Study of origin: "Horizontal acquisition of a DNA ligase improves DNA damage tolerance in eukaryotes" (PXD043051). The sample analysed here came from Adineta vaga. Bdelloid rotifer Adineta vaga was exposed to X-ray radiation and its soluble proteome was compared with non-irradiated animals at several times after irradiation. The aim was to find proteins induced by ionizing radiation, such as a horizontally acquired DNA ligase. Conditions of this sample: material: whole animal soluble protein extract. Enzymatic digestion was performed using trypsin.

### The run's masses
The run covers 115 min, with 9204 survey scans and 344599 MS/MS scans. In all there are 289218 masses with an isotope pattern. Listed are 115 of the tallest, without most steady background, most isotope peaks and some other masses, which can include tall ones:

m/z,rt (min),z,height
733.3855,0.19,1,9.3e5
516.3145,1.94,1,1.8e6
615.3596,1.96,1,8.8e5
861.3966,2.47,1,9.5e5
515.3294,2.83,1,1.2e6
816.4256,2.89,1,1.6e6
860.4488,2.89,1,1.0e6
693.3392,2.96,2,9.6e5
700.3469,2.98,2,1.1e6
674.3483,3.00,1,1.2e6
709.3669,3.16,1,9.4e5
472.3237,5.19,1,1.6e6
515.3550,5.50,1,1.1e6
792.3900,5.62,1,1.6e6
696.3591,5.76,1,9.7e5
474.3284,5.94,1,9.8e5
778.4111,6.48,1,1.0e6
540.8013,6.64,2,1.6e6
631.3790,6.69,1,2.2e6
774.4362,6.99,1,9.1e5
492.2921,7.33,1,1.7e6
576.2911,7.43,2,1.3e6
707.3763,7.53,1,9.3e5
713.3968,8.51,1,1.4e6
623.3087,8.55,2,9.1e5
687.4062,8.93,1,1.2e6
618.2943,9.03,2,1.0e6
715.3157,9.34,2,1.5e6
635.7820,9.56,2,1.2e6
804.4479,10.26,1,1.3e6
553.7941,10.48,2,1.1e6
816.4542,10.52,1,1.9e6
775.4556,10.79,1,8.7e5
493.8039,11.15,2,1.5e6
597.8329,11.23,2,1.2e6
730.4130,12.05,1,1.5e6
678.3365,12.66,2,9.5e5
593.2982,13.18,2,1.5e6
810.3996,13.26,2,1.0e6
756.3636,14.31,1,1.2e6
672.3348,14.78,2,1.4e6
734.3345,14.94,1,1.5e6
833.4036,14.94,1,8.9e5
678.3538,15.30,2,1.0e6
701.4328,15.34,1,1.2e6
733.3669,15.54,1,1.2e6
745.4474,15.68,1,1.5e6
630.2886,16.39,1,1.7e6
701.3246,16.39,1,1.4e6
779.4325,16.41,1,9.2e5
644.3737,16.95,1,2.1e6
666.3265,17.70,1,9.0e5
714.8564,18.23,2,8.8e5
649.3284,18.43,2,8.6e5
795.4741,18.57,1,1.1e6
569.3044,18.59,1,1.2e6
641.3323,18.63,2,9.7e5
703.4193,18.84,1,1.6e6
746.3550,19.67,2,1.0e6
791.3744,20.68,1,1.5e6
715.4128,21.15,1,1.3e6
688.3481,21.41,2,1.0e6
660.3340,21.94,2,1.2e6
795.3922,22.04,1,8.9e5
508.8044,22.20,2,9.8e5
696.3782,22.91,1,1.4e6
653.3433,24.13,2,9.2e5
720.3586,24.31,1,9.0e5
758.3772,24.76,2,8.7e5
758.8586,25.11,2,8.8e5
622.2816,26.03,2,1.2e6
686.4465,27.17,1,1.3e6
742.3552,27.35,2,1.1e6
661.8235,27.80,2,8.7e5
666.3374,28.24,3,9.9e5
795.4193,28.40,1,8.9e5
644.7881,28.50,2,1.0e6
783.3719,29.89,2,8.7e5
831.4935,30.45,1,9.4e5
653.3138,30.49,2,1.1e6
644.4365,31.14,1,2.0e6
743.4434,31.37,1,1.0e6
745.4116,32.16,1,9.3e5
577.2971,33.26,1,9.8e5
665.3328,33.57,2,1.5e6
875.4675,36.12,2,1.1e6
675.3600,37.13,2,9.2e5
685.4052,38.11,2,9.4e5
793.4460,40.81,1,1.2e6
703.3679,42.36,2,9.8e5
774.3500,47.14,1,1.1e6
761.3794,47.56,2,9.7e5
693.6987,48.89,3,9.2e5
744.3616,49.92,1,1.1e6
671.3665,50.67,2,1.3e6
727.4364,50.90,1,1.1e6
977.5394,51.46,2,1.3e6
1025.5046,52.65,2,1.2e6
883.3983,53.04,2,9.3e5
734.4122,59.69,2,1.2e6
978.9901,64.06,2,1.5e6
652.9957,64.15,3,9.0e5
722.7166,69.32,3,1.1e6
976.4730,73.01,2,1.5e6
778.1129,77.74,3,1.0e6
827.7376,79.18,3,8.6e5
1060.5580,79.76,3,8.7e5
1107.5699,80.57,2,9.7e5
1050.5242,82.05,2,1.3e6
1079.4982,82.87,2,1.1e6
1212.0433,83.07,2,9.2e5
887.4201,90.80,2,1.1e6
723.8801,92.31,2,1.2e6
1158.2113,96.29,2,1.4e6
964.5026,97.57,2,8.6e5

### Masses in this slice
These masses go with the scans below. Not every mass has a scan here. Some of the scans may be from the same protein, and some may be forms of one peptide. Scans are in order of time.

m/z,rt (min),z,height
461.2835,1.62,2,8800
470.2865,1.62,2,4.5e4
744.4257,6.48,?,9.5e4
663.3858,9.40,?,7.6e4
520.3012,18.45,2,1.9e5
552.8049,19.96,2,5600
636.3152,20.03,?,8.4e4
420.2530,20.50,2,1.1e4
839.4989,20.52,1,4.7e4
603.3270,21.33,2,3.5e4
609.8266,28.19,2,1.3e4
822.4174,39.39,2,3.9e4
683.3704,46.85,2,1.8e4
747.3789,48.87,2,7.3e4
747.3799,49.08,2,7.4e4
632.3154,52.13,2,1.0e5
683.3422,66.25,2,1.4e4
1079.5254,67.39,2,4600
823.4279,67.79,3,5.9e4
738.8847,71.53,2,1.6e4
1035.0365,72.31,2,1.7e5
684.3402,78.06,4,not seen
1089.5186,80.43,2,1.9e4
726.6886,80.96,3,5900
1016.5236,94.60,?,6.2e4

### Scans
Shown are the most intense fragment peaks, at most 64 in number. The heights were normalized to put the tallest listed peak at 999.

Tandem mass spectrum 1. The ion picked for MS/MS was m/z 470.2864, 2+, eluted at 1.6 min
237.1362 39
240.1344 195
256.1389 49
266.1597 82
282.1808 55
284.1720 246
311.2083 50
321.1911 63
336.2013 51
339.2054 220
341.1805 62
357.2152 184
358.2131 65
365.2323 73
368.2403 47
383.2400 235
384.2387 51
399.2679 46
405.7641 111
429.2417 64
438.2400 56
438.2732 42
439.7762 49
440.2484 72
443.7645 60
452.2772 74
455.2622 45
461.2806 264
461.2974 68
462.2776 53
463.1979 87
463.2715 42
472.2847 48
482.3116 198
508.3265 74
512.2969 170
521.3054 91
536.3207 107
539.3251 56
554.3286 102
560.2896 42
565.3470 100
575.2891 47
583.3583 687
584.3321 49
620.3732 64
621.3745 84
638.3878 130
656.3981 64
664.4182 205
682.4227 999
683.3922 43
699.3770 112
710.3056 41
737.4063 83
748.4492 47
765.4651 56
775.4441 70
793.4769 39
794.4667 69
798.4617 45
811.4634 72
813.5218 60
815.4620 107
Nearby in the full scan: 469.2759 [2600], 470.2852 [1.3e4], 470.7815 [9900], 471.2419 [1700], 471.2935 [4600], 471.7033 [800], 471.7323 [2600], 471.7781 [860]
Peptide call: EKVTVVHK
Confidence: very high
Competing matches: none close
From: Isocitrate dehydrogenase [NAD] subunit, mitochondrial (XAT740_LOCUS735, A0A813PPH8, Adineta ricciae)
Fragment annotation: 682.4227 is y6; 583.3583 is y5; 461.2806 is precursor-H2O^2; 284.1720 is y2; 383.2400 is y3; 339.2054 is b3-H2O; 664.4182 is y6-H2O; 482.3116 is y4; 240.1344 is b2-H2O; 357.2152 is b3; 638.3878 is b6-H2O; 405.7641 is y7^2; 565.3470 is y5-H2O; 266.1597 is y2-H2O; 365.2323 is y3-H2O; 440.2484 is b4-H2O; 775.4441 is b7-H2O; 656.3981 is b6; 539.3251 is b5-H2O; 336.2013 is internal VVH; 237.1362 is internal VH

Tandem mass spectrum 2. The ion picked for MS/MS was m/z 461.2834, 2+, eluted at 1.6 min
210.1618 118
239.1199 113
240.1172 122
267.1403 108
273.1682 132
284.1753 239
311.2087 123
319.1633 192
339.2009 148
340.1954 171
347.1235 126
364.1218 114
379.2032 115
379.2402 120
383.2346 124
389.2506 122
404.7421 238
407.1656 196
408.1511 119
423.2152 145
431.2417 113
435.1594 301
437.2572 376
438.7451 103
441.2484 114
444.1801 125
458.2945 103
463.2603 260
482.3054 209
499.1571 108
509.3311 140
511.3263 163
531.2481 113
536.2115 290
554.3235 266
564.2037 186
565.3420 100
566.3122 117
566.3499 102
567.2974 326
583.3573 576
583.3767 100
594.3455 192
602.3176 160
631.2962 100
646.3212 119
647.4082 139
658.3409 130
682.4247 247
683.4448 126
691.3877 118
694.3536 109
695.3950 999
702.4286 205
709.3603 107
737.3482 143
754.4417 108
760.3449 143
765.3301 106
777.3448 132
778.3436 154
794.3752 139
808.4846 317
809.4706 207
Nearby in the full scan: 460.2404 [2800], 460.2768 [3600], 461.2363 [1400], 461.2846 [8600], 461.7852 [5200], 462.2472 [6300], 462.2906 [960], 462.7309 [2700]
Against scan 1, the neutral mass is about 18.01 Da lighter. Shared peaks include that scan's y2, y3, y4, y5 and y6. Moved by the same mass: that scan's b3 to 339.2009.
Peptide call: (pyro)-EKVTVVHK
Confidence: moderate
Competing matches: none close
From: Isocitrate dehydrogenase [NAD] subunit, mitochondrial (XAT740_LOCUS735, A0A813PPH8, Adineta ricciae), if the peptide is right
Fragment annotation: 583.3573 is y5; 682.4247 is y6; 284.1753 is y2; 482.3054 is y4; 339.2009 is b3; 383.2346 is y3; 311.2087 is a3; 267.1403 is y2-NH3; 565.3420 is y5-H2O

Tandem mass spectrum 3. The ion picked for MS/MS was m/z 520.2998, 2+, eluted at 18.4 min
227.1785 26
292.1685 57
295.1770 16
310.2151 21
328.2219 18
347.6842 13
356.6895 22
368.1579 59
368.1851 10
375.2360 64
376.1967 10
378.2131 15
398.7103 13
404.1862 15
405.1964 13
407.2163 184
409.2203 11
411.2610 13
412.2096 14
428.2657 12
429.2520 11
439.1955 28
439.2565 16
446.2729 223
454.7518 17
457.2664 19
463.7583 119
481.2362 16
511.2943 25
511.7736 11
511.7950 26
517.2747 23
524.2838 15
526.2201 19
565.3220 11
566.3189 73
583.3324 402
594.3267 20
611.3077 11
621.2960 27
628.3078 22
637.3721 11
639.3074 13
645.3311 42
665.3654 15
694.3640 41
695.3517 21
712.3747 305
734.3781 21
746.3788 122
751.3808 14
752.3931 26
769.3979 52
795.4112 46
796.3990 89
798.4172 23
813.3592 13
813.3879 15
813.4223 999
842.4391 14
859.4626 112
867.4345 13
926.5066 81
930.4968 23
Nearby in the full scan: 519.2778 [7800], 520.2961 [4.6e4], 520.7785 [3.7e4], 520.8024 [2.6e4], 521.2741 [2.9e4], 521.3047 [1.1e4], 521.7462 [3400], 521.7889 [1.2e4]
Peptide call: LITEHASLR
Confidence: very high
Competing matches: none close
From: Isocitrate dehydrogenase [NAD] subunit, mitochondrial (XAT740_LOCUS735, A0A813PPH8, Adineta ricciae)
Fragment annotation: 813.4223 is y7; 583.3324 is y5; 712.3747 is y6; 446.2729 is y4; 407.2163 is y7^2; 463.7583 is y8^2; 796.3990 is y7-NH3; 926.5066 is y8; 375.2360 is y3; 368.1579 is internal TEH; 292.1685 is y5^2; 795.4112 is y7-H2O; 694.3640 is y6-H2O; 439.1955 is internal TEHA; 752.3931 is b7; 511.7950 is precursor-H2O^2+i; 227.1785 is b2; 511.2943 is precursor-H2O^2; 356.6895 is y6^2; 310.2151 is b3-H2O; 695.3517 is y6-NH3; 734.3781 is b7-H2O; 594.3267 is b5; 457.2664 is b4; 328.2219 is b3; 454.7518 is y8-H2O^2; 439.2565 is b4-H2O; 665.3654 is b6; 347.6842 is y6-H2O^2; 428.2657 is y4-H2O; 429.2520 is y4-NH3; 637.3721 is a6; 409.2203 is internal HASL; 565.3220 is y5-H2O

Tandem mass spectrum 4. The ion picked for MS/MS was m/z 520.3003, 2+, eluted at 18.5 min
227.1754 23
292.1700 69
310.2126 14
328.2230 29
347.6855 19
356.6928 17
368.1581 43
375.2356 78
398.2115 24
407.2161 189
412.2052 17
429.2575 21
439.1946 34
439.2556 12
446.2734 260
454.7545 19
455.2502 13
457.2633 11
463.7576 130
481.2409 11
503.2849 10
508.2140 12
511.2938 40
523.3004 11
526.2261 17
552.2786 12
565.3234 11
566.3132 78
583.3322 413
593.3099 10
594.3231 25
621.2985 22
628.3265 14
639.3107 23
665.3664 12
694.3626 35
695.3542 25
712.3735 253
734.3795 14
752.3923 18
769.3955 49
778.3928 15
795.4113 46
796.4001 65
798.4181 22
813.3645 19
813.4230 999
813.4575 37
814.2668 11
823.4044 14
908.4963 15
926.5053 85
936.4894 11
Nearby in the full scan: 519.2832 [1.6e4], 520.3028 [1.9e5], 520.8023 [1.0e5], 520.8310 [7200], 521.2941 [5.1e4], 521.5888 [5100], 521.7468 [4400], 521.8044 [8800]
Same precursor as scan 3 and at about the same time. Shared peaks include scan 3's y5, y5^2, y6, y6^2, y7, y7^2, y8 and y8^2.
Peptide call: LITEHASLR
Confidence: very high
Competing matches: none close
From: Isocitrate dehydrogenase [NAD] subunit, mitochondrial (XAT740_LOCUS735, A0A813PPH8, Adineta ricciae)
Fragment annotation: 813.4230 is y7; 583.3322 is y5; 446.2734 is y4; 712.3735 is y6; 407.2161 is y7^2; 463.7576 is y8^2; 926.5053 is y8; 375.2356 is y3; 566.3132 is y5-NH3; 292.1700 is y5^2; 796.4001 is y7-NH3; 795.4113 is y7-H2O; 368.1581 is internal TEH; 511.2938 is precursor-H2O^2; 694.3626 is y6-H2O; 439.1946 is internal TEHA; 328.2230 is b3; 594.3231 is b5; 695.3542 is y6-NH3; 398.2115 is y7-H2O^2; 227.1754 is b2; 347.6855 is y6-H2O^2; 454.7545 is y8-H2O^2; 752.3923 is b7; 356.6928 is y6^2; 908.4963 is y8-H2O; 734.3795 is b7-H2O; 310.2126 is b3-H2O; 455.2502 is y8-NH3^2; 665.3664 is b6; 439.2556 is b4-H2O; 457.2633 is b4; 481.2409 is internal ITEH; 565.3234 is y5-H2O

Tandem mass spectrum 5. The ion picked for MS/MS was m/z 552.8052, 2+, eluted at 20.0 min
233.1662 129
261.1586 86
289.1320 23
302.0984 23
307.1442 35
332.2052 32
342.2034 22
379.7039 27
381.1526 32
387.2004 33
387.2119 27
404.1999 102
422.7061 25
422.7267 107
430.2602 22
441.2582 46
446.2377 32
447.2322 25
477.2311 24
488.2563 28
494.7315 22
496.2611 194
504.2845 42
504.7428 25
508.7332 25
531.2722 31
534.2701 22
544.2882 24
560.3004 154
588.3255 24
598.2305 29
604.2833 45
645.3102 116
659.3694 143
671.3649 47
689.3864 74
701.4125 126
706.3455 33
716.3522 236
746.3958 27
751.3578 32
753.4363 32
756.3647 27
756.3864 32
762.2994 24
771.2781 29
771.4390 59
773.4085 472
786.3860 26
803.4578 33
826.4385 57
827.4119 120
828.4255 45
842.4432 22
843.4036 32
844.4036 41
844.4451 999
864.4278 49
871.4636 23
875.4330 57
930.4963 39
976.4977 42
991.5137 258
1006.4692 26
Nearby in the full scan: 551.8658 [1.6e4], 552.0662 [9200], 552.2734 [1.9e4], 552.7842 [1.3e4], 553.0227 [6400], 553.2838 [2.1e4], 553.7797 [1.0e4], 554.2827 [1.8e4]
Peptide call: LFANVRPC(cam)K
Confidence: very high
Competing matches: none close
From: Isocitrate dehydrogenase [NAD] subunit, mitochondrial (XAT740_LOCUS735, A0A813PPH8, Adineta ricciae)
Fragment annotation: 844.4451 is y7; 773.4085 is y6; 991.5137 is y8; 496.2611 is y8^2; 560.3004 is y4; 659.3694 is y5; 233.1662 is a2; 701.4125 is b6; 827.4119 is y7-NH3; 422.7267 is y7^2; 404.1999 is y3; 261.1586 is b2; 441.2582 is internal ANVR; 307.1442 is y2; 446.2377 is b4; 756.3864 is y6-NH3; 387.2119 is y6^2; 544.2882 is precursor-NH3^2; 289.1320 is y2-H2O; 342.2034 is b6-H2O^2

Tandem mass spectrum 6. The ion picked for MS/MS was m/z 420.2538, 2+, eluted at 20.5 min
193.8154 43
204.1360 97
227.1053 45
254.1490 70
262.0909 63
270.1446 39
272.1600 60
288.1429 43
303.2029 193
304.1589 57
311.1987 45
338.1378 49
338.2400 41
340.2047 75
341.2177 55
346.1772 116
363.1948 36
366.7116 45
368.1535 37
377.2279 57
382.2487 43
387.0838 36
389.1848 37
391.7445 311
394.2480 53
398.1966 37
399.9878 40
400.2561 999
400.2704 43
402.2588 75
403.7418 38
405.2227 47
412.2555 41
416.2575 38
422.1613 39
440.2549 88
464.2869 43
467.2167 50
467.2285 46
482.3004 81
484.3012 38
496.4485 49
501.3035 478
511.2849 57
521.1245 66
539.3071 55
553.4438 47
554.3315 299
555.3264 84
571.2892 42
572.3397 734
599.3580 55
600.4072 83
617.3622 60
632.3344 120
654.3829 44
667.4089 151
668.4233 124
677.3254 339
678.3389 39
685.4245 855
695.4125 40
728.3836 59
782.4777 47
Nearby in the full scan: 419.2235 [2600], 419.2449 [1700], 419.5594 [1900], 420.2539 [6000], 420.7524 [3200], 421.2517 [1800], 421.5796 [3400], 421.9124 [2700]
Peptide call: GPLATPVGK
Confidence: very high
Competing matches: none close
From: Isocitrate dehydrogenase [NAD] subunit, mitochondrial (XAT740_LOCUS735, A0A813PPH8, Adineta ricciae)
Fragment annotation: 400.2561 is y4; 685.4245 is y7; 572.3397 is y6; 501.3035 is y5; 391.7445 is y8^2; 554.3315 is y6-H2O; 303.2029 is y3; 667.4089 is y7-H2O; 204.1360 is y2; 440.2549 is b5; 254.1490 is internal PVG; 782.4777 is y8; 412.2555 is a5; 270.1446 is internal ATP

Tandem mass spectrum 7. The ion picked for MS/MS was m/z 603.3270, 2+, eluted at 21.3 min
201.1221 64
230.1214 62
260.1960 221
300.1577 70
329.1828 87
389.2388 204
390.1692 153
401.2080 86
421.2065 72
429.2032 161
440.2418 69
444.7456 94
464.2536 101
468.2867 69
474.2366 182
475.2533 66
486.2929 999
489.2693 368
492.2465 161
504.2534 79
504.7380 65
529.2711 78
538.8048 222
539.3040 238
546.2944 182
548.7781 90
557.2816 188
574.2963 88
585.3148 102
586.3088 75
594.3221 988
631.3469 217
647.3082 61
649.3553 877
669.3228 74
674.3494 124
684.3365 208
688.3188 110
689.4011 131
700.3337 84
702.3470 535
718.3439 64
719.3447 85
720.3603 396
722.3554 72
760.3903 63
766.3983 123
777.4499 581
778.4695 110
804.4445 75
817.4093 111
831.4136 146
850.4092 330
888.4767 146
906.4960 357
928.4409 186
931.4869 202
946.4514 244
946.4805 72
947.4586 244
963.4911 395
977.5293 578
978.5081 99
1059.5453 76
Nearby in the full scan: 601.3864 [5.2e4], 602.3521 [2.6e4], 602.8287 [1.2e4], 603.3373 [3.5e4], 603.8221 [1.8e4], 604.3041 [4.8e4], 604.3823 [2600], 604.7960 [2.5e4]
Peptide call: EVAEKYPEIK
Confidence: very high
Competing matches: none close
From: Isocitrate dehydrogenase [NAD] subunit, mitochondrial (XAT740_LOCUS735, A0A813PPH8, Adineta ricciae)
Fragment annotation: 486.2929 is y4; 594.3221 is precursor-H2O^2; 649.3553 is y5; 777.4499 is y6; 977.5293 is y8; 702.3470 is b6-H2O; 720.3603 is b6; 489.2693 is y8^2; 906.4960 is y7; 946.4514 is b8; 947.4586 is b8+i; 539.3040 is y9^2+i; 538.8048 is y9^2; 260.1960 is y2; 631.3469 is y5-H2O; 389.2388 is y3; 928.4409 is b8-H2O; 492.2465 is internal AEKY; 429.2032 is b4; 390.1692 is internal YPE; 888.4767 is y7-H2O; 817.4093 is b7; 444.7456 is y7-H2O^2; 329.1828 is internal AEK; 1059.5453 is b9; 421.2065 is internal EKY; 300.1577 is b3; 468.2867 is y4-H2O; 201.1221 is a2

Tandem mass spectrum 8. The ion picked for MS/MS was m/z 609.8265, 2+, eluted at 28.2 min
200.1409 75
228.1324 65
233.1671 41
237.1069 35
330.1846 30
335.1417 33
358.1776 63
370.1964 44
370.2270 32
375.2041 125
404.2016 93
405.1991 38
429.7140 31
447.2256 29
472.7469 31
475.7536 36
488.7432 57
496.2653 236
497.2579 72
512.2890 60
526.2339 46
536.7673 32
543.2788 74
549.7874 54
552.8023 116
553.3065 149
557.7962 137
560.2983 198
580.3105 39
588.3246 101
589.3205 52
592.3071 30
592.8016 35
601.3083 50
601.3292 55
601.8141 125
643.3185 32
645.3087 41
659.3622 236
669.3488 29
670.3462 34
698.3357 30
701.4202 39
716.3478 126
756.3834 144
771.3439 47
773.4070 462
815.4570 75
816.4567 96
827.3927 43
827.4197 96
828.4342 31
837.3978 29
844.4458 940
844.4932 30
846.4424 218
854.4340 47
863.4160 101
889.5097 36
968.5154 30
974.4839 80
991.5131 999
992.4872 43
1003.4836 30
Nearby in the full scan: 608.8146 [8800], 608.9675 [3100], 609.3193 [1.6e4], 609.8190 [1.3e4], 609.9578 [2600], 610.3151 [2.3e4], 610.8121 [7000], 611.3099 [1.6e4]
Compared with scan 5, this peptide measures about 114.04 Da heavier. Shared peaks include scan 5's y3, y4, y6, y7, y8 and y8^2. Shifted by that mass: that scan's b2 to 375.2041 (b3 here), b6 to 815.4570 (b7 here).
Peptide call: NLFANVRPC(cam)K
Confidence: very high
Competing matches: none close
From: Isocitrate dehydrogenase [NAD] subunit, mitochondrial (XAT740_LOCUS735, A0A813PPH8, Adineta ricciae)
Fragment annotation: 991.5131 is y8; 844.4458 is y7; 773.4070 is y6; 496.2653 is y8^2; 659.3622 is b6; 560.2983 is y4; 553.3065 is y9^2+i; 756.3834 is y6-NH3; 375.2041 is b3; 552.8023 is y9^2; 827.4197 is y7-NH3; 404.2016 is y3; 974.4839 is y8-NH3; 200.1409 is a2; 815.4570 is b7; 543.2788 is y4-NH3; 228.1324 is b2; 358.1776 is b3-NH3; 601.3083 is precursor-NH3^2; 536.7673 is b9^2; 330.1846 is y5^2

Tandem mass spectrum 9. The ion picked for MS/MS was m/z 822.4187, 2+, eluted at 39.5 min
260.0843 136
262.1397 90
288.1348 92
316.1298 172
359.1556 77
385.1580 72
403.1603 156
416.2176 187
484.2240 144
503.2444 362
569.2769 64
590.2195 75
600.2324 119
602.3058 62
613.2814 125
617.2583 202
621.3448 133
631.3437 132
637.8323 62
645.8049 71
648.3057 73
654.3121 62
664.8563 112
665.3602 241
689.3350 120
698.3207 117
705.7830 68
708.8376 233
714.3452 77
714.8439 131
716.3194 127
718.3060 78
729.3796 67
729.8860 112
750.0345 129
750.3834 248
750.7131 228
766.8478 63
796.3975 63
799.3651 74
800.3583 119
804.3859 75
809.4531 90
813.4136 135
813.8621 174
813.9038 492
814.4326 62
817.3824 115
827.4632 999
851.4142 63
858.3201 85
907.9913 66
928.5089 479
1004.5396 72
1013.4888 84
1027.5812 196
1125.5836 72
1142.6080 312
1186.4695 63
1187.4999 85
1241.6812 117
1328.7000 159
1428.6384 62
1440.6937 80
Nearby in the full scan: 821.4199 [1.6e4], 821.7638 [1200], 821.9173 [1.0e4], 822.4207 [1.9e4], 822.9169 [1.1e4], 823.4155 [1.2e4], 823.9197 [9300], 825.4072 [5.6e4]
Peptide call: WESVDVTPVKSPDGK
Confidence: very high
Competing matches: none close
From: Isocitrate dehydrogenase [NAD] subunit, mitochondrial (XAT740_LOCUS735, A0A813PPH8, Adineta ricciae)
Fragment annotation: 827.4632 is y8; 813.9038 is precursor-NH3^2; 928.5089 is y9; 503.2444 is y5; 1142.6080 is y11; 617.2583 is b5; 1027.5812 is y10; 416.2176 is y4; 316.1298 is b2; 1328.7000 is y13; 403.1603 is b3; 484.2240 is b4-H2O; 813.4136 is precursor-H2O^2; 621.3448 is y12^2; 631.3437 is y6; 716.3194 is b6; 698.3207 is b6-H2O; 1241.6812 is y12; 817.3824 is b7; 664.8563 is y13^2; 729.8860 is y14^2+i; 288.1348 is a2; 809.4531 is y8-H2O; 1013.4888 is b9; 1440.6937 is b13; 799.3651 is b7-H2O; 385.1580 is b3-H2O; 1125.5836 is y11-NH3; 729.3796 is y14^2

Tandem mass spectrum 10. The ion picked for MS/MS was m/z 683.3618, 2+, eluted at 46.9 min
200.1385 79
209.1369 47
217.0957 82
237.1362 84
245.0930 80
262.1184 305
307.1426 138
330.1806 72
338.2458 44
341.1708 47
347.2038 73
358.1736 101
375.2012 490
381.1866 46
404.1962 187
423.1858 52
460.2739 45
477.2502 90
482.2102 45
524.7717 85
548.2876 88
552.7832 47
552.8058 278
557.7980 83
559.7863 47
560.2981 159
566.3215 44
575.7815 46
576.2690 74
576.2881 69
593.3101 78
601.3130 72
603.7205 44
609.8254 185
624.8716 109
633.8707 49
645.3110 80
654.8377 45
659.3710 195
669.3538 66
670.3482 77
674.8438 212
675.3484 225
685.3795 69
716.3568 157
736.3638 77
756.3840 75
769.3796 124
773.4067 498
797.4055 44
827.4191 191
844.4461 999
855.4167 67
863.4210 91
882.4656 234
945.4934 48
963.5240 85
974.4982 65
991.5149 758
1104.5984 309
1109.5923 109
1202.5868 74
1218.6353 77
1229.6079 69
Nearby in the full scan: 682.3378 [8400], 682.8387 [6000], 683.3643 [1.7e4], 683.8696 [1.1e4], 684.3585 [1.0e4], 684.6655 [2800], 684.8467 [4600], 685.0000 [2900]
Compared with scan 8, the neutral mass is about 147.07 Da heavier. Recurring here: scan 8's y3, y4, y5^2, y6, y7, y8 and y9^2. Shifted by that mass: that scan's b2 to 375.2012 (b3 here).
Peptide call: FNLFANVRPC(cam)K
Confidence: very high
Competing matches: none close
From: Isocitrate dehydrogenase [NAD] subunit, mitochondrial (XAT740_LOCUS735, A0A813PPH8, Adineta ricciae)
Fragment annotation: 844.4461 is y7; 991.5149 is y8; 773.4067 is y6; 375.2012 is b3; 1104.5984 is y9; 262.1184 is b2; 552.8058 is y9^2; 675.3484 is precursor-NH3^2+i; 674.8438 is precursor-NH3^2; 659.3710 is y5; 827.4191 is y7-NH3; 404.1962 is y3; 609.8254 is y10^2; 560.2981 is y4; 307.1426 is y2; 358.1736 is b3-NH3; 245.0930 is b2-NH3; 593.3101 is b5; 1218.6353 is y10; 756.3840 is y6-NH3; 1202.5868 is b10-NH3; 347.2038 is a3; 330.1806 is y5^2; 601.3130 is y10-NH3^2; 576.2881 is b5-NH3; 974.4982 is y8-NH3; 945.4934 is b8-NH3

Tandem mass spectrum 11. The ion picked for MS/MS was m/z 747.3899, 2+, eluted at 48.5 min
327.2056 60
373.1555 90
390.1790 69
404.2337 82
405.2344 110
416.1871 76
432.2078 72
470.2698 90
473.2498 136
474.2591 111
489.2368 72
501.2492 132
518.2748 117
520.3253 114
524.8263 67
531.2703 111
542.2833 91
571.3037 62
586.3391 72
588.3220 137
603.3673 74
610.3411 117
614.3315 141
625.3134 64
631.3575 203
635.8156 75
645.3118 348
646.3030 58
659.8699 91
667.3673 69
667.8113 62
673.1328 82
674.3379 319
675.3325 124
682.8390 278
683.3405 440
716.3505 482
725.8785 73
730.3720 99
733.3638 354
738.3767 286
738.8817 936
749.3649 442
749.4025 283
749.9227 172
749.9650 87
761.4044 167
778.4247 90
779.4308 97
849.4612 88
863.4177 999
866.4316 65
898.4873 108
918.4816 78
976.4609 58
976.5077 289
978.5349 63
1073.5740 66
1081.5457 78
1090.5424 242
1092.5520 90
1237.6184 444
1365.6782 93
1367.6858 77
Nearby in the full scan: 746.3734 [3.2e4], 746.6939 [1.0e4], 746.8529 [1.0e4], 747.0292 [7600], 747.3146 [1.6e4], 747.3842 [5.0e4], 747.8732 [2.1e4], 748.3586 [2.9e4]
Peptide call: KQFNLFANVRPC(cam)
Confidence: very high
Competing matches: none close
From: Isocitrate dehydrogenase [NAD] subunit, mitochondrial (XAT740_LOCUS735, A0A813PPH8, Adineta ricciae)
Fragment annotation: 863.4177 is y7; 738.8817 is precursor-NH3^2; 716.3505 is y6; 1237.6184 is y10; 683.3405 is y11^2; 645.3118 is y5; 976.5077 is y8; 738.3767 is precursor-H2O^2; 1090.5424 is y9; 631.3575 is b5; 761.4044 is b6-NH3; 614.3315 is b5-NH3; 473.2498 is b8-H2O^2; 501.2492 is b4-NH3; 518.2748 is b4; 531.2703 is y4; 1365.6782 is y11; 778.4247 is b6; 849.4612 is b7; 404.2337 is b3; 432.2078 is y3; 390.1790 is internal QFN

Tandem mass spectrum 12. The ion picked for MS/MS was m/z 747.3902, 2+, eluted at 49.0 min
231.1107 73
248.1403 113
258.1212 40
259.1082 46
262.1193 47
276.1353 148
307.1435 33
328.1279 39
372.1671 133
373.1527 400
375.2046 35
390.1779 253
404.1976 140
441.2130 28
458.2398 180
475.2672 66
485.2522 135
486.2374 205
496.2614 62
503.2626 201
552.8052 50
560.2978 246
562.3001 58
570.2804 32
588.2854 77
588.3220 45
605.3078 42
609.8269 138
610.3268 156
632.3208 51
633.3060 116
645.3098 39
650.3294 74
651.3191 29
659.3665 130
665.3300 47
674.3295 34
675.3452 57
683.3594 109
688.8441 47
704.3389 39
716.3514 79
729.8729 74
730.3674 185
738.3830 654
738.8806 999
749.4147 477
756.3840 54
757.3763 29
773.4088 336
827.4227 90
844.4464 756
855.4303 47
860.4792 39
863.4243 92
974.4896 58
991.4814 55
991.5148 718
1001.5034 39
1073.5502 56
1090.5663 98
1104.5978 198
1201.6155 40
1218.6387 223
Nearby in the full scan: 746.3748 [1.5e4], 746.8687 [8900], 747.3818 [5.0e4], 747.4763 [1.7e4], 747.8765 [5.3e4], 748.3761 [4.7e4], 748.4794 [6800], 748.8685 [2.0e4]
Against scan 10, the neutral mass is about 128.06 Da heavier. Recurring here: that scan's y5, y6, y7, y8, y9, y9^2, y10 and y10^2. Moved by the same mass: scan 10's b2 to 390.1779 (b3 here), b3 to 503.2626 (b4 here).
Peptide call: QFNLFANVRPC(cam)K
Confidence: very high
Competing matches: none close
From: Isocitrate dehydrogenase [NAD] subunit, mitochondrial (XAT740_LOCUS735, A0A813PPH8, Adineta ricciae)
Fragment annotation: 738.8806 is precursor-NH3^2; 844.4464 is y7; 991.5148 is y8; 738.3830 is precursor-H2O^2; 373.1527 is b3-NH3; 773.4088 is y6; 390.1779 is b3; 560.2978 is y4; 1218.6387 is y10; 486.2374 is b4-NH3; 503.2626 is b4; 1104.5978 is y9; 610.3268 is y10^2+i; 276.1353 is b2; 404.1976 is y3; 609.8269 is y10^2; 485.2522 is b4-H2O; 372.1671 is b3-H2O; 659.3665 is y5; 633.3060 is b5-NH3; 248.1403 is a2; 683.3594 is y11^2; 827.4227 is y7-NH3; 650.3294 is b5; 475.2672 is a4; 496.2614 is y8^2; 974.4896 is y8-NH3; 1073.5502 is b9-NH3; 756.3840 is y6-NH3; 632.3208 is b5-H2O; 552.8052 is y9^2; 262.1193 is internal FN; 665.3300 is b11-H2O^2; 259.1082 is b2-NH3; 1201.6155 is y10-NH3; 258.1212 is b2-H2O; 704.3389 is b6-NH3; 375.2046 is internal FNL; 674.3295 is b11^2; 307.1435 is y2

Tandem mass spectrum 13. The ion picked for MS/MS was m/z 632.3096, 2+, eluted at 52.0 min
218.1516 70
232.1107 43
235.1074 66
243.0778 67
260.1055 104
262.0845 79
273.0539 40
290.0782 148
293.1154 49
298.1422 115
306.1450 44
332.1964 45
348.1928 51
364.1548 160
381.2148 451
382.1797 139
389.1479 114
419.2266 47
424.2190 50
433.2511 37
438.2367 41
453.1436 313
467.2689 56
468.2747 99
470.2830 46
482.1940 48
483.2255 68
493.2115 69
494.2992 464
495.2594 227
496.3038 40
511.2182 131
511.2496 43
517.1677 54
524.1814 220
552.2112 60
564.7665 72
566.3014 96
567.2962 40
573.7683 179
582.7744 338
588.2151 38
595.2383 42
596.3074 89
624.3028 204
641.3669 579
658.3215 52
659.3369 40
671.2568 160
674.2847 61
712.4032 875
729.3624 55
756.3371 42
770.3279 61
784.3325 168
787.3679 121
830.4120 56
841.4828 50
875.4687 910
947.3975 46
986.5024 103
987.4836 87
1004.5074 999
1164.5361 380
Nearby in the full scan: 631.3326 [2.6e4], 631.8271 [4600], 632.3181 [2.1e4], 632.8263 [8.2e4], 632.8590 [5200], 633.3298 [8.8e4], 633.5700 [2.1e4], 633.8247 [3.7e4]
Peptide call: VC(cam)EYAFLYAK
Confidence: very high
Competing matches: none close
From: Isocitrate dehydrogenase [NAD] subunit, mitochondrial (XAT740_LOCUS735, A0A813PPH8, Adineta ricciae)
Fragment annotation: 1004.5074 is y8; 875.4687 is y7; 712.4032 is y6; 641.3669 is y5; 494.2992 is y4; 381.2148 is y3; 1164.5361 is y9; 582.7744 is y9^2; 453.1436 is internal C(cam)EY; 495.2594 is internal YAFL; 524.1814 is internal C(cam)EYA; 573.7683 is y9-H2O^2; 290.0782 is internal C(cam)E; 382.1797 is internal YAF; 511.2182 is internal EYAF; 389.1479 is b3; 260.1055 is b2; 986.5024 is y8-H2O; 987.4836 is y8-NH3; 262.0845 is internal C(cam)E-CO; 218.1516 is y2; 235.1074 is internal YA; 770.3279 is b6; 552.2112 is b4; 348.1928 is y6-NH3^2; 293.1154 is internal EY; 332.1964 is internal AFL; 232.1107 is a2; 438.2367 is y7^2

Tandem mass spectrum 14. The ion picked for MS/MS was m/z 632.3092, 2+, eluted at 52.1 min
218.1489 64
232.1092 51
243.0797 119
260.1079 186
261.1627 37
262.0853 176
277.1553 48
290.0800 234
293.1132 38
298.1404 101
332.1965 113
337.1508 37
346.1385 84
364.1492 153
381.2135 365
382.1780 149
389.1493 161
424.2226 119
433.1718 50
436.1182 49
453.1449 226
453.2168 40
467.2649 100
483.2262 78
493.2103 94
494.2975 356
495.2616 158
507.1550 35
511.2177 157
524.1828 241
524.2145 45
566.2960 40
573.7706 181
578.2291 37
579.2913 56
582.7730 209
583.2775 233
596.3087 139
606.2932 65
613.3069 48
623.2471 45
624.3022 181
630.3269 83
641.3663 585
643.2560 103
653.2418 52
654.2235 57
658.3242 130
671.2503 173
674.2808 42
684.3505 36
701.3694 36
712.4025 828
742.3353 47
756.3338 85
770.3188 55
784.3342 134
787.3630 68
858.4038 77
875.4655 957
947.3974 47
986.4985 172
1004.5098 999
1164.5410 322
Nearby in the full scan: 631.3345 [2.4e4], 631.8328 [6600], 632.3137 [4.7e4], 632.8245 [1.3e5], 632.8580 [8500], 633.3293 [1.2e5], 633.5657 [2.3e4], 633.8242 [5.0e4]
The same precursor as scan 13 and at about the same time. Shared peaks include that scan's y3, y4, y5, y6, y7, y8, y9 and y9^2.
Peptide call: VC(cam)EYAFLYAK
Confidence: very high
Competing matches: none close
From: Isocitrate dehydrogenase [NAD] subunit, mitochondrial (XAT740_LOCUS735, A0A813PPH8, Adineta ricciae)
Fragment annotation: 1004.5098 is y8; 875.4655 is y7; 712.4025 is y6; 641.3663 is y5; 381.2135 is y3; 494.2975 is y4; 1164.5410 is y9; 524.1828 is internal C(cam)EYA; 290.0800 is internal C(cam)E; 583.2775 is y9^2+i; 453.1449 is internal C(cam)EY; 582.7730 is y9^2; 260.1079 is b2; 573.7706 is y9-H2O^2; 262.0853 is internal C(cam)E-CO; 986.4985 is y8-H2O; 389.1493 is b3; 495.2616 is internal YAFL; 511.2177 is internal EYAF; 364.1492 is internal EYA; 382.1780 is internal YAF; 424.2226 is internal FLY; 332.1965 is internal AFL; 346.1385 is internal EYA-H2O; 218.1489 is y2; 770.3188 is b6; 232.1092 is a2; 277.1553 is internal LY; 623.2471 is b5; 293.1132 is internal EY

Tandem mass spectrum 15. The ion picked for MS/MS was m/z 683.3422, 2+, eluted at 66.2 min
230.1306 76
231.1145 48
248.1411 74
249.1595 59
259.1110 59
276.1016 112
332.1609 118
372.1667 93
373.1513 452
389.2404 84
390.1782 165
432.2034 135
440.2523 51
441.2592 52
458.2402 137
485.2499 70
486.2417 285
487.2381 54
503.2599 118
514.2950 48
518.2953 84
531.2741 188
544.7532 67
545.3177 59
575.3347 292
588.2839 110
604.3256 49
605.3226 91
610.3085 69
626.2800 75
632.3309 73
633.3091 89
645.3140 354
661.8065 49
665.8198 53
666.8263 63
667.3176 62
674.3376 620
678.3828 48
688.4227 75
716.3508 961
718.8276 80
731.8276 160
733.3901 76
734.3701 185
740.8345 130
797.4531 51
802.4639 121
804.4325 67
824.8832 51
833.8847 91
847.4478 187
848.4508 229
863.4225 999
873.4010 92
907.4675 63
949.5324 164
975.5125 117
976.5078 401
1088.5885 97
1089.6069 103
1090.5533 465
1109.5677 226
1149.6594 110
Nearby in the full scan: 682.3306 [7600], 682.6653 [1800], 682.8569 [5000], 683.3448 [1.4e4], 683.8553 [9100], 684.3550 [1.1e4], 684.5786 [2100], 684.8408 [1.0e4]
Compared with scan 11, the neutral mass is about 128.10 Da lighter. Recurring here: that scan's y3, y4, y5, y6, y7, y8 and y9. Moved by the same mass: scan 11's b4 to 390.1782 (b3 here), b5 to 503.2599 (b4 here).
Peptide call: QFNLFANVRPC(cam)
Confidence: very high
Competing matches: none close
From: Isocitrate dehydrogenase [NAD] subunit, mitochondrial (XAT740_LOCUS735, A0A813PPH8, Adineta ricciae)
Fragment annotation: 863.4225 is y7; 716.3508 is y6; 674.3376 is precursor-H2O^2; 1090.5533 is y9; 373.1513 is b3-NH3; 976.5078 is y8; 645.3140 is y5; 486.2417 is b4-NH3; 531.2741 is y4; 390.1782 is b3; 432.2034 is y3; 503.2599 is b4; 276.1016 is y2; 372.1667 is b3-H2O; 633.3091 is b5-NH3; 248.1411 is a2; 485.2499 is b4-H2O; 259.1110 is b2-NH3; 441.2592 is internal ANVR

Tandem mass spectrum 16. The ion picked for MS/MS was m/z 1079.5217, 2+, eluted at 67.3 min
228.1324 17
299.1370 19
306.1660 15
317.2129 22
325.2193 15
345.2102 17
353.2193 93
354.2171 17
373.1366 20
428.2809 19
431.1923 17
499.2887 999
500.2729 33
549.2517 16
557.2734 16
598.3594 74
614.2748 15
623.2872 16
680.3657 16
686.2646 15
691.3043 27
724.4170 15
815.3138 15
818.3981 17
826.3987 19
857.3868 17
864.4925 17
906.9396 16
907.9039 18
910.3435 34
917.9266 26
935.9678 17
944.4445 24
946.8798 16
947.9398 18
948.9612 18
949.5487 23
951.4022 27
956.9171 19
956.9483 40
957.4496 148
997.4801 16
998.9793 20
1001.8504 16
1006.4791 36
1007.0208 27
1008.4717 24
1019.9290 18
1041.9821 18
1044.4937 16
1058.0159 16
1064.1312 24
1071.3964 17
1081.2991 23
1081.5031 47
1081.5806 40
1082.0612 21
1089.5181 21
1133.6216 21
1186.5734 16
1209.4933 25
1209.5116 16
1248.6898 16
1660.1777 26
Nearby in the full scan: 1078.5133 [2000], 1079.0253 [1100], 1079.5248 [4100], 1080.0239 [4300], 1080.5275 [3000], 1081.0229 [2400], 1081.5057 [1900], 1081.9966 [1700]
Peptide call: ENTEGEYSGIEHTIVPGVVQ
Confidence: moderate
Competing matches: none close
From: Isocitrate dehydrogenase [NAD] subunit, mitochondrial (XAT740_LOCUS735, A0A813PPH8, Adineta ricciae), if the peptide is right
Fragment annotation: 499.2887 is y5; 353.2193 is internal VPGV; 598.3594 is y6; 956.9483 is b18^2; 1006.4791 is b19^2; 910.3435 is b8; 1209.4933 is b11; 949.5487 is y9; 947.9398 is b18-H2O^2; 948.9612 is y18-H2O^2; 345.2102 is y3; 228.1324 is y2-H2O; 997.4801 is b19-H2O^2; 1248.6898 is y12

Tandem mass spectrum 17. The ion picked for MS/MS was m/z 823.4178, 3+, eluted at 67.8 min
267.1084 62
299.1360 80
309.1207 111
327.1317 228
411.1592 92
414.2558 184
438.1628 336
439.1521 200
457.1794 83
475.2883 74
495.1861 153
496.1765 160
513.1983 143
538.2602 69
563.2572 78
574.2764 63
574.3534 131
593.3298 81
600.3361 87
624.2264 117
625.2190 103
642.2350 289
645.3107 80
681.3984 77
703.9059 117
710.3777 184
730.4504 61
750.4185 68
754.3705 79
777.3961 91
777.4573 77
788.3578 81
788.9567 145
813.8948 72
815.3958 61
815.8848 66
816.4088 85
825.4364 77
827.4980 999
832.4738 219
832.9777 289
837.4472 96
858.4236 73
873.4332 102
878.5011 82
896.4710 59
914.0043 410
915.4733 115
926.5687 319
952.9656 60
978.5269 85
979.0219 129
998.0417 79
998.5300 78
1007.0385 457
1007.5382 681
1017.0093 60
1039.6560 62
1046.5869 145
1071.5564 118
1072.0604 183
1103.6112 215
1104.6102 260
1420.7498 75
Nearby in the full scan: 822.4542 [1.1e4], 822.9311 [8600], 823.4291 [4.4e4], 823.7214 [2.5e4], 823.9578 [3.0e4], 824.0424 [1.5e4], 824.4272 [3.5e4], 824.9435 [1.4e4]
Peptide call: (pyro)-ENTEGEYSGIEHTIVPGVVQSIK
Confidence: moderate
Competing matches: none close
From: Isocitrate dehydrogenase [NAD] subunit, mitochondrial (XAT740_LOCUS735, A0A813PPH8, Adineta ricciae), if the peptide is right
Fragment annotation: 827.4980 is y8; 1007.5382 is y19^2+i; 1007.0385 is y19^2; 914.0043 is y17^2; 438.1628 is b4-H2O; 926.5687 is y9; 832.9777 is y16^2+i; 642.2350 is b6; 327.1317 is b3; 832.4738 is y16^2; 439.1521 is b4-NH3; 414.2558 is y8^2; 1072.0604 is y20^2+i; 496.1765 is b5-NH3; 495.1861 is b5-H2O; 788.9567 is y15^2; 513.1983 is b5; 574.3534 is y5; 979.0219 is y18^2+i; 1071.5564 is y20^2; 703.9059 is y13^2; 624.2264 is b6-H2O; 309.1207 is b3-H2O; 625.2190 is b6-NH3; 978.5269 is y18^2; 299.1360 is a3; 998.0417 is y19-H2O^2; 998.5300 is y19-NH3^2; 475.2883 is y4; 267.1084 is internal EH; 1039.6560 is y10; 730.4504 is y7

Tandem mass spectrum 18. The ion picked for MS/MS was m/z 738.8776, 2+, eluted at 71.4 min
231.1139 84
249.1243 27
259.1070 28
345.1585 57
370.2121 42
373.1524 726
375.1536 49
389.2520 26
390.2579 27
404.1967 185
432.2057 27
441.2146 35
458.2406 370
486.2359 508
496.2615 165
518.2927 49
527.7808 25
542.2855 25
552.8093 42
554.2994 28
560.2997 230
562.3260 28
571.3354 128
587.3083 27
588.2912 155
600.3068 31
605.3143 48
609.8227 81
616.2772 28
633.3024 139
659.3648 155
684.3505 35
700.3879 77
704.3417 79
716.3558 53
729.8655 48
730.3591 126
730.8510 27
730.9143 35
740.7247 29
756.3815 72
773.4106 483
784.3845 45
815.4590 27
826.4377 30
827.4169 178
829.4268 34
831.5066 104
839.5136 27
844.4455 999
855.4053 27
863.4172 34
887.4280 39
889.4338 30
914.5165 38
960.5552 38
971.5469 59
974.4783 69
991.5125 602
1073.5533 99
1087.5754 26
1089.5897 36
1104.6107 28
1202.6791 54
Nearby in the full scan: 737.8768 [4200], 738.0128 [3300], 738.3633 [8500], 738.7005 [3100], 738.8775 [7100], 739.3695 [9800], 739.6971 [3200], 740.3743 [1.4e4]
Against scan 12, the neutral mass is about 17.03 Da lighter. Recurring here: that scan's y5, y6, y7, y8, y8^2, y9, y9^2 and y10^2. Shifted by that mass: scan 12's b2 to 259.1070, b3 to 373.1524, b4 to 486.2359, b5 to 633.3024.
Peptide call: (pyro)-QFNLFANVRPC(cam)K
Confidence: very high
Competing matches: none close
From: Isocitrate dehydrogenase [NAD] subunit, mitochondrial (XAT740_LOCUS735, A0A813PPH8, Adineta ricciae)
Fragment annotation: 844.4455 is y7; 373.1524 is b3; 991.5125 is y8; 486.2359 is b4; 773.4106 is y6; 458.2406 is a4; 560.2997 is y4; 404.1967 is y3; 827.4169 is y7-NH3; 496.2615 is y8^2; 659.3648 is y5; 633.3024 is b5; 730.3591 is precursor-NH3^2; 1073.5533 is b9; 231.1139 is a2; 609.8227 is y10^2; 704.3417 is b6; 756.3815 is y6-NH3; 974.4783 is y8-NH3; 345.1585 is a3; 729.8655 is precursor-H2O^2; 552.8093 is y9^2; 616.2772 is b5-NH3; 259.1070 is b2; 1104.6107 is y9; 1087.5754 is y9-NH3; 542.2855 is y4-H2O
Probably co-isolated: FKLEEPIYLLGR/2 at m/z 739.42, with 389.2520 is b3; 831.5066 is y7; 960.5552 is y8; 1089.5897 is y9; 1202.6791 is y10

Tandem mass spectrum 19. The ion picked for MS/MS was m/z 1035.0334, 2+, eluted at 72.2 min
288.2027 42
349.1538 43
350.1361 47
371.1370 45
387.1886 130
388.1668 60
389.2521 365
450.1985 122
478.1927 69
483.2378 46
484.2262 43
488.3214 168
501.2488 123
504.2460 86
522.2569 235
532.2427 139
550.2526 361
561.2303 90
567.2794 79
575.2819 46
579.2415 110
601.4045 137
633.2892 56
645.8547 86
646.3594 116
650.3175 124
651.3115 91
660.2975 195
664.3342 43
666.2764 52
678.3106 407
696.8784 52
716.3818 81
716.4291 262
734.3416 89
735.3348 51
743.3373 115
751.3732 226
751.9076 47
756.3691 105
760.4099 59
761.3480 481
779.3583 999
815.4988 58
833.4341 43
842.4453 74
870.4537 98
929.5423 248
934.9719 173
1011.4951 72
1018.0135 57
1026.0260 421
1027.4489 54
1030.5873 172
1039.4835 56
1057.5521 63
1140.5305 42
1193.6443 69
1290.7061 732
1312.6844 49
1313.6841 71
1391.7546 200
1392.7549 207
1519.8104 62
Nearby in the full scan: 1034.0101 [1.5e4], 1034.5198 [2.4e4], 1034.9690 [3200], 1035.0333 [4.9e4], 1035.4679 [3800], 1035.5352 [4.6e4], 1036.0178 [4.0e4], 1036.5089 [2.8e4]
Peptide call: SIEGYQTPYTNVDIVTIR
Confidence: very high
Competing matches: none close
From: Isocitrate dehydrogenase [NAD] subunit, mitochondrial (XAT740_LOCUS735, A0A813PPH8, Adineta ricciae)
Fragment annotation: 779.3583 is b7; 1290.7061 is y11; 761.3480 is b7-H2O; 1026.0260 is precursor-H2O^2; 678.3106 is b6; 389.2521 is y3; 550.2526 is b5; 716.4291 is y6; 929.5423 is y8; 522.2569 is a5; 1392.7549 is y12+i; 1391.7546 is y12; 660.2975 is b6-H2O; 934.9719 is y16^2; 1030.5873 is y9; 488.3214 is y4; 532.2427 is b5-H2O; 601.4045 is y5; 387.1886 is b4; 650.3175 is a6; 450.1985 is internal GYQT; 646.3594 is y11^2+i; 870.4537 is y15^2; 645.8547 is y11^2; 478.1927 is internal EGYQ; 1193.6443 is y10; 1519.8104 is y13; 760.4099 is y13^2; 815.4988 is y7; 1039.4835 is b9; 350.1361 is internal EGY; 751.9076 is y13-NH3^2; 575.2819 is internal PYTNV; 833.4341 is y14-NH3^2; 349.1538 is internal GYQ; 288.2027 is y2; 1140.5305 is b10
Probably co-isolated: QMQLPGTPGTPPFPTIEEK/2 at m/z 1034.53, with 388.1668 is b3; 501.2488 is b4; 716.3818 is y6; 756.3691 is b7; 1011.4951 is b10; 1057.5521 is y9; 1312.6844 is y12

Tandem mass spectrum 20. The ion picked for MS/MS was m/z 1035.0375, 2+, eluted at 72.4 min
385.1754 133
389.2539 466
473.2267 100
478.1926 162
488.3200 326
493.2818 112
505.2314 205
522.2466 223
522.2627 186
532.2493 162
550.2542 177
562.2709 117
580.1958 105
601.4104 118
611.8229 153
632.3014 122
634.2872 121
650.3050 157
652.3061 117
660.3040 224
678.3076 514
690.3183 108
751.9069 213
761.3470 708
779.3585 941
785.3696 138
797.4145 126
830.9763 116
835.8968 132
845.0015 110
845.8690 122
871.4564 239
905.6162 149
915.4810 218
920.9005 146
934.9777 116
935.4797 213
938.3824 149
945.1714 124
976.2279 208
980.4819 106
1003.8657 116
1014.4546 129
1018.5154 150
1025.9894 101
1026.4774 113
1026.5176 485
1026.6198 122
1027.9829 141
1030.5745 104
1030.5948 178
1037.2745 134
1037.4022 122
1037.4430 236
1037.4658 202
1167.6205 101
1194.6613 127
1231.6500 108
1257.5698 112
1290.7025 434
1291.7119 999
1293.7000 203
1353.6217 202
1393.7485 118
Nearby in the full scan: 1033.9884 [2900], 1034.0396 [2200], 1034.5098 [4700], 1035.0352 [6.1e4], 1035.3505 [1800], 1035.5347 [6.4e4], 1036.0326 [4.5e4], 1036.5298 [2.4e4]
Same precursor as scan 19 and at about the same time. Recurring here: scan 19's b6, b7, y3, y4, y5, y9, y11 and y16^2.
Peptide call: SIEGYQTPYTNVDIVTIR
Confidence: very high
Competing matches: none close
From: Isocitrate dehydrogenase [NAD] subunit, mitochondrial (XAT740_LOCUS735, A0A813PPH8, Adineta ricciae)
Fragment annotation: 779.3585 is b7; 761.3470 is b7-H2O; 678.3076 is b6; 1026.5176 is precursor-NH3^2; 389.2539 is y3; 1290.7025 is y11; 488.3200 is y4; 660.3040 is b6-H2O; 751.9069 is y13-NH3^2; 935.4797 is y16^2+i; 1353.6217 is b12; 1030.5948 is y9; 550.2542 is b5; 478.1926 is internal EGYQ; 532.2493 is b5-H2O; 601.4104 is y5; 934.9777 is y16^2

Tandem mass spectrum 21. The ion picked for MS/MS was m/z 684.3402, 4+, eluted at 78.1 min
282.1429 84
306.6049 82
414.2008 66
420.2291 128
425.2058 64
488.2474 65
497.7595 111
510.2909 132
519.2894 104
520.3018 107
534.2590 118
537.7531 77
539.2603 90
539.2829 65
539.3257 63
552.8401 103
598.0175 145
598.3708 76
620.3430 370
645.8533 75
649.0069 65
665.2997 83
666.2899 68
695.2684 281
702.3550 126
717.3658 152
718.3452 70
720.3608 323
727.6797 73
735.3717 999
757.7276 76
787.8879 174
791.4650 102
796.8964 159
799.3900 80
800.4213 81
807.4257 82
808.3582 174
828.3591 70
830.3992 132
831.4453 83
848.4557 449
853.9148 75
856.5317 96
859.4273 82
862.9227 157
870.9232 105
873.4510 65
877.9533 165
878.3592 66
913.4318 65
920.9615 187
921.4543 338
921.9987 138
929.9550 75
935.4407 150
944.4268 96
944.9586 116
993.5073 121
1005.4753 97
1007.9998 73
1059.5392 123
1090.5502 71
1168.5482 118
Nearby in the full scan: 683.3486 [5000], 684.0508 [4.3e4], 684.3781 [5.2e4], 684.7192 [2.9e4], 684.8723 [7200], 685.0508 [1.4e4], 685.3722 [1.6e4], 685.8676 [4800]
Peptide call: EVAEKYPEIKFEEMYLDTVC(cam)LK
Confidence: high
Competing matches: none close
From: Isocitrate dehydrogenase [NAD] subunit, mitochondrial (XAT740_LOCUS735, A0A813PPH8, Adineta ricciae)
Fragment annotation: 735.3717 is y6; 848.4557 is y7; 620.3430 is y5; 720.3608 is b6; 787.8879 is b13-H2O^2; 796.8964 is b13^2; 717.3658 is y6-H2O; 935.4407 is b15-NH3^2; 420.2291 is y3; 702.3550 is b6-H2O; 1059.5392 is b9; 993.5073 is y8-H2O; 534.2590 is internal KFEE; 282.1429 is b3-H2O; 1007.9998 is y16^2; 718.3452 is y6-NH3; 539.2829 is b5-H2O

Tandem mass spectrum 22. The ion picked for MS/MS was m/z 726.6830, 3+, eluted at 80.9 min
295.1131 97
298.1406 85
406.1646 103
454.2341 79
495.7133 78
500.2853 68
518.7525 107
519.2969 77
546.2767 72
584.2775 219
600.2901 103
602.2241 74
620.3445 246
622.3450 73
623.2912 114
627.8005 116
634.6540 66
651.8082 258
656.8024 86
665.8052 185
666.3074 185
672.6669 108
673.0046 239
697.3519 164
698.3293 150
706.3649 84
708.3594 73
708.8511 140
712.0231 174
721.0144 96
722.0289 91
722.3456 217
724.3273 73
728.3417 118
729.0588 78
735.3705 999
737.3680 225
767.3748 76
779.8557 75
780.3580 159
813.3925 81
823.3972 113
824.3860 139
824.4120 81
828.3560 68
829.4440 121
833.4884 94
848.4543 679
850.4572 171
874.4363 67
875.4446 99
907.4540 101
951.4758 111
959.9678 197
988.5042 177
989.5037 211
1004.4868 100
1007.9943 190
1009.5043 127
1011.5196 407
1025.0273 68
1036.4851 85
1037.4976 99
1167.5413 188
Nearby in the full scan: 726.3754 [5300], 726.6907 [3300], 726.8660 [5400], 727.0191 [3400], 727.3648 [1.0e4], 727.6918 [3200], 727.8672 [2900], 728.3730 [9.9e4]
Compared with scan 21, the neutral mass is about 556.30 Da lighter. The peaks in common include that scan's y5, y6, y7 and y16^2. Moved by the same mass, divided by the ion's charge: scan 21's b13^2 to 518.7525 (b8^2 here).
Peptide call: YPEIKFEEMYLDTVC(cam)LK
Confidence: high
Competing matches: none close
From: Isocitrate dehydrogenase [NAD] subunit, mitochondrial (XAT740_LOCUS735, A0A813PPH8, Adineta ricciae)
Fragment annotation: 735.3705 is y6; 848.4543 is y7; 1011.5196 is y8; 620.3445 is y5; 584.2775 is b9^2; 722.3456 is b11^2; 1007.9943 is y16^2; 1167.5413 is b9; 665.8052 is b10^2; 666.3074 is b10^2+i; 518.7525 is b8^2; 907.4540 is b7; 295.1131 is internal MY; 721.0144 is precursor-NH3^3; 656.8024 is b10-H2O^2; 454.2341 is b7^2; 519.2969 is y4; 779.8557 is b12^2

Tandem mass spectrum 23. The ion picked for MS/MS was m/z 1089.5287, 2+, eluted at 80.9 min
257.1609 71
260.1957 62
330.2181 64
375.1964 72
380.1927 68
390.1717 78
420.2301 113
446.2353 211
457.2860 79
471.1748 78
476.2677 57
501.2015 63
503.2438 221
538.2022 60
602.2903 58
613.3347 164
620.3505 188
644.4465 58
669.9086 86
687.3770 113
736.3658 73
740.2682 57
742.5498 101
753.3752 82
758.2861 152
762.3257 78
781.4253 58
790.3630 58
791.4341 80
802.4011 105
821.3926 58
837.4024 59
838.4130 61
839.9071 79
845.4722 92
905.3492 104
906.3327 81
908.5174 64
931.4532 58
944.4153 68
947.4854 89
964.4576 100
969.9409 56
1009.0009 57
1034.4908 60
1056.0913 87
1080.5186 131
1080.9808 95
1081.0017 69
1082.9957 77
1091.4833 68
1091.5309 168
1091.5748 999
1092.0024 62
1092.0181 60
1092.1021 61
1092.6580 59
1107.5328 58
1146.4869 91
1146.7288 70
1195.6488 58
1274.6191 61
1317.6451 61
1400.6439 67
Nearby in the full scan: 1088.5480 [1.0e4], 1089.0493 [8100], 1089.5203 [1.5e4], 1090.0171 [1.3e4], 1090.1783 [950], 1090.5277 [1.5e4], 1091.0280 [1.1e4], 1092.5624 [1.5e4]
Against scan 21, the neutral mass is about 556.29 Da lighter. Shared peaks include that scan's y3 and y5. Moved by the same mass: that scan's b9 to 503.2438 (b4 here).
Peptide call: YPEIKFEEMYLDTVC(cam)LK
Confidence: high
Competing matches: none close
From: Isocitrate dehydrogenase [NAD] subunit, mitochondrial (XAT740_LOCUS735, A0A813PPH8, Adineta ricciae)
Fragment annotation: 503.2438 is b4; 620.3505 is y5; 613.3347 is b5-H2O; 1080.5186 is precursor-H2O^2; 420.2301 is y3; 390.1717 is b3; 1081.0017 is precursor-NH3^2; 1400.6439 is y11; 260.1957 is y2; 838.4130 is y13^2; 821.3926 is b13-H2O^2

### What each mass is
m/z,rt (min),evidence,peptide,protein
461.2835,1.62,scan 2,(pyro)-EKVTVVHK (uncertain),"Isocitrate dehydrogenase [NAD] subunit, mitochondrial (A0A813PPH8), if the peptide is right"
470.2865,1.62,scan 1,EKVTVVHK,"Isocitrate dehydrogenase [NAD] subunit, mitochondrial (A0A813PPH8)"
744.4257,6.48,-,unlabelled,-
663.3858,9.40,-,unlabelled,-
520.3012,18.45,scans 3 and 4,LITEHASLR,"Isocitrate dehydrogenase [NAD] subunit, mitochondrial (A0A813PPH8)"
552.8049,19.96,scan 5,LFANVRPC(cam)K,"Isocitrate dehydrogenase [NAD] subunit, mitochondrial (A0A813PPH8)"
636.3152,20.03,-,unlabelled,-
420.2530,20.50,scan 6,GPLATPVGK,"Isocitrate dehydrogenase [NAD] subunit, mitochondrial (A0A813PPH8)"
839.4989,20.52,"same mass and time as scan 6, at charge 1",GPLATPVGK,"Isocitrate dehydrogenase [NAD] subunit, mitochondrial (A0A813PPH8)"
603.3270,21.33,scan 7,EVAEKYPEIK,"Isocitrate dehydrogenase [NAD] subunit, mitochondrial (A0A813PPH8)"
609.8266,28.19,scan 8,NLFANVRPC(cam)K,"Isocitrate dehydrogenase [NAD] subunit, mitochondrial (A0A813PPH8)"
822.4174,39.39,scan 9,WESVDVTPVKSPDGK,"Isocitrate dehydrogenase [NAD] subunit, mitochondrial (A0A813PPH8)"
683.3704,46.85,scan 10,FNLFANVRPC(cam)K,"Isocitrate dehydrogenase [NAD] subunit, mitochondrial (A0A813PPH8)"
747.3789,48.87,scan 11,KQFNLFANVRPC(cam),"Isocitrate dehydrogenase [NAD] subunit, mitochondrial (A0A813PPH8)"
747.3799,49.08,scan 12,QFNLFANVRPC(cam)K,"Isocitrate dehydrogenase [NAD] subunit, mitochondrial (A0A813PPH8)"
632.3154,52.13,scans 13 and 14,VC(cam)EYAFLYAK,"Isocitrate dehydrogenase [NAD] subunit, mitochondrial (A0A813PPH8)"
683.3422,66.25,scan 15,QFNLFANVRPC(cam),"Isocitrate dehydrogenase [NAD] subunit, mitochondrial (A0A813PPH8)"
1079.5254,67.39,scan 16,ENTEGEYSGIEHTIVPGVVQ (uncertain),"Isocitrate dehydrogenase [NAD] subunit, mitochondrial (A0A813PPH8), if the peptide is right"
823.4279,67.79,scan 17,(pyro)-ENTEGEYSGIEHTIVPGVVQSIK (uncertain),"Isocitrate dehydrogenase [NAD] subunit, mitochondrial (A0A813PPH8), if the peptide is right"
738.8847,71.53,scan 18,(pyro)-QFNLFANVRPC(cam)K,"Isocitrate dehydrogenase [NAD] subunit, mitochondrial (A0A813PPH8)"
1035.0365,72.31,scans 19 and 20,SIEGYQTPYTNVDIVTIR,"Isocitrate dehydrogenase [NAD] subunit, mitochondrial (A0A813PPH8)"
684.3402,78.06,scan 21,EVAEKYPEIKFEEMYLDTVC(cam)LK,"Isocitrate dehydrogenase [NAD] subunit, mitochondrial (A0A813PPH8)"
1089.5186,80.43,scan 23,YPEIKFEEMYLDTVC(cam)LK,"Isocitrate dehydrogenase [NAD] subunit, mitochondrial (A0A813PPH8)"
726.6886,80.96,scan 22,YPEIKFEEMYLDTVC(cam)LK,"Isocitrate dehydrogenase [NAD] subunit, mitochondrial (A0A813PPH8)"
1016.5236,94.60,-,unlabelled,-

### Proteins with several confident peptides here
- Scans 1, 3, 4, 5, 6, 7, 8, 9, 10, 11, 12, 13, 14, 15, 18, 19, 20, 21, 22 and 23: 15 peptides of Isocitrate dehydrogenase [NAD] subunit, mitochondrial (XAT740_LOCUS735, A0A813PPH8, Adineta ricciae). These scans cover residues 78-92, 112-120, 131-161, 185-203, 208-215 and 232-253 of its 381 residues. Scans 2, 16 and 17 may belong here too.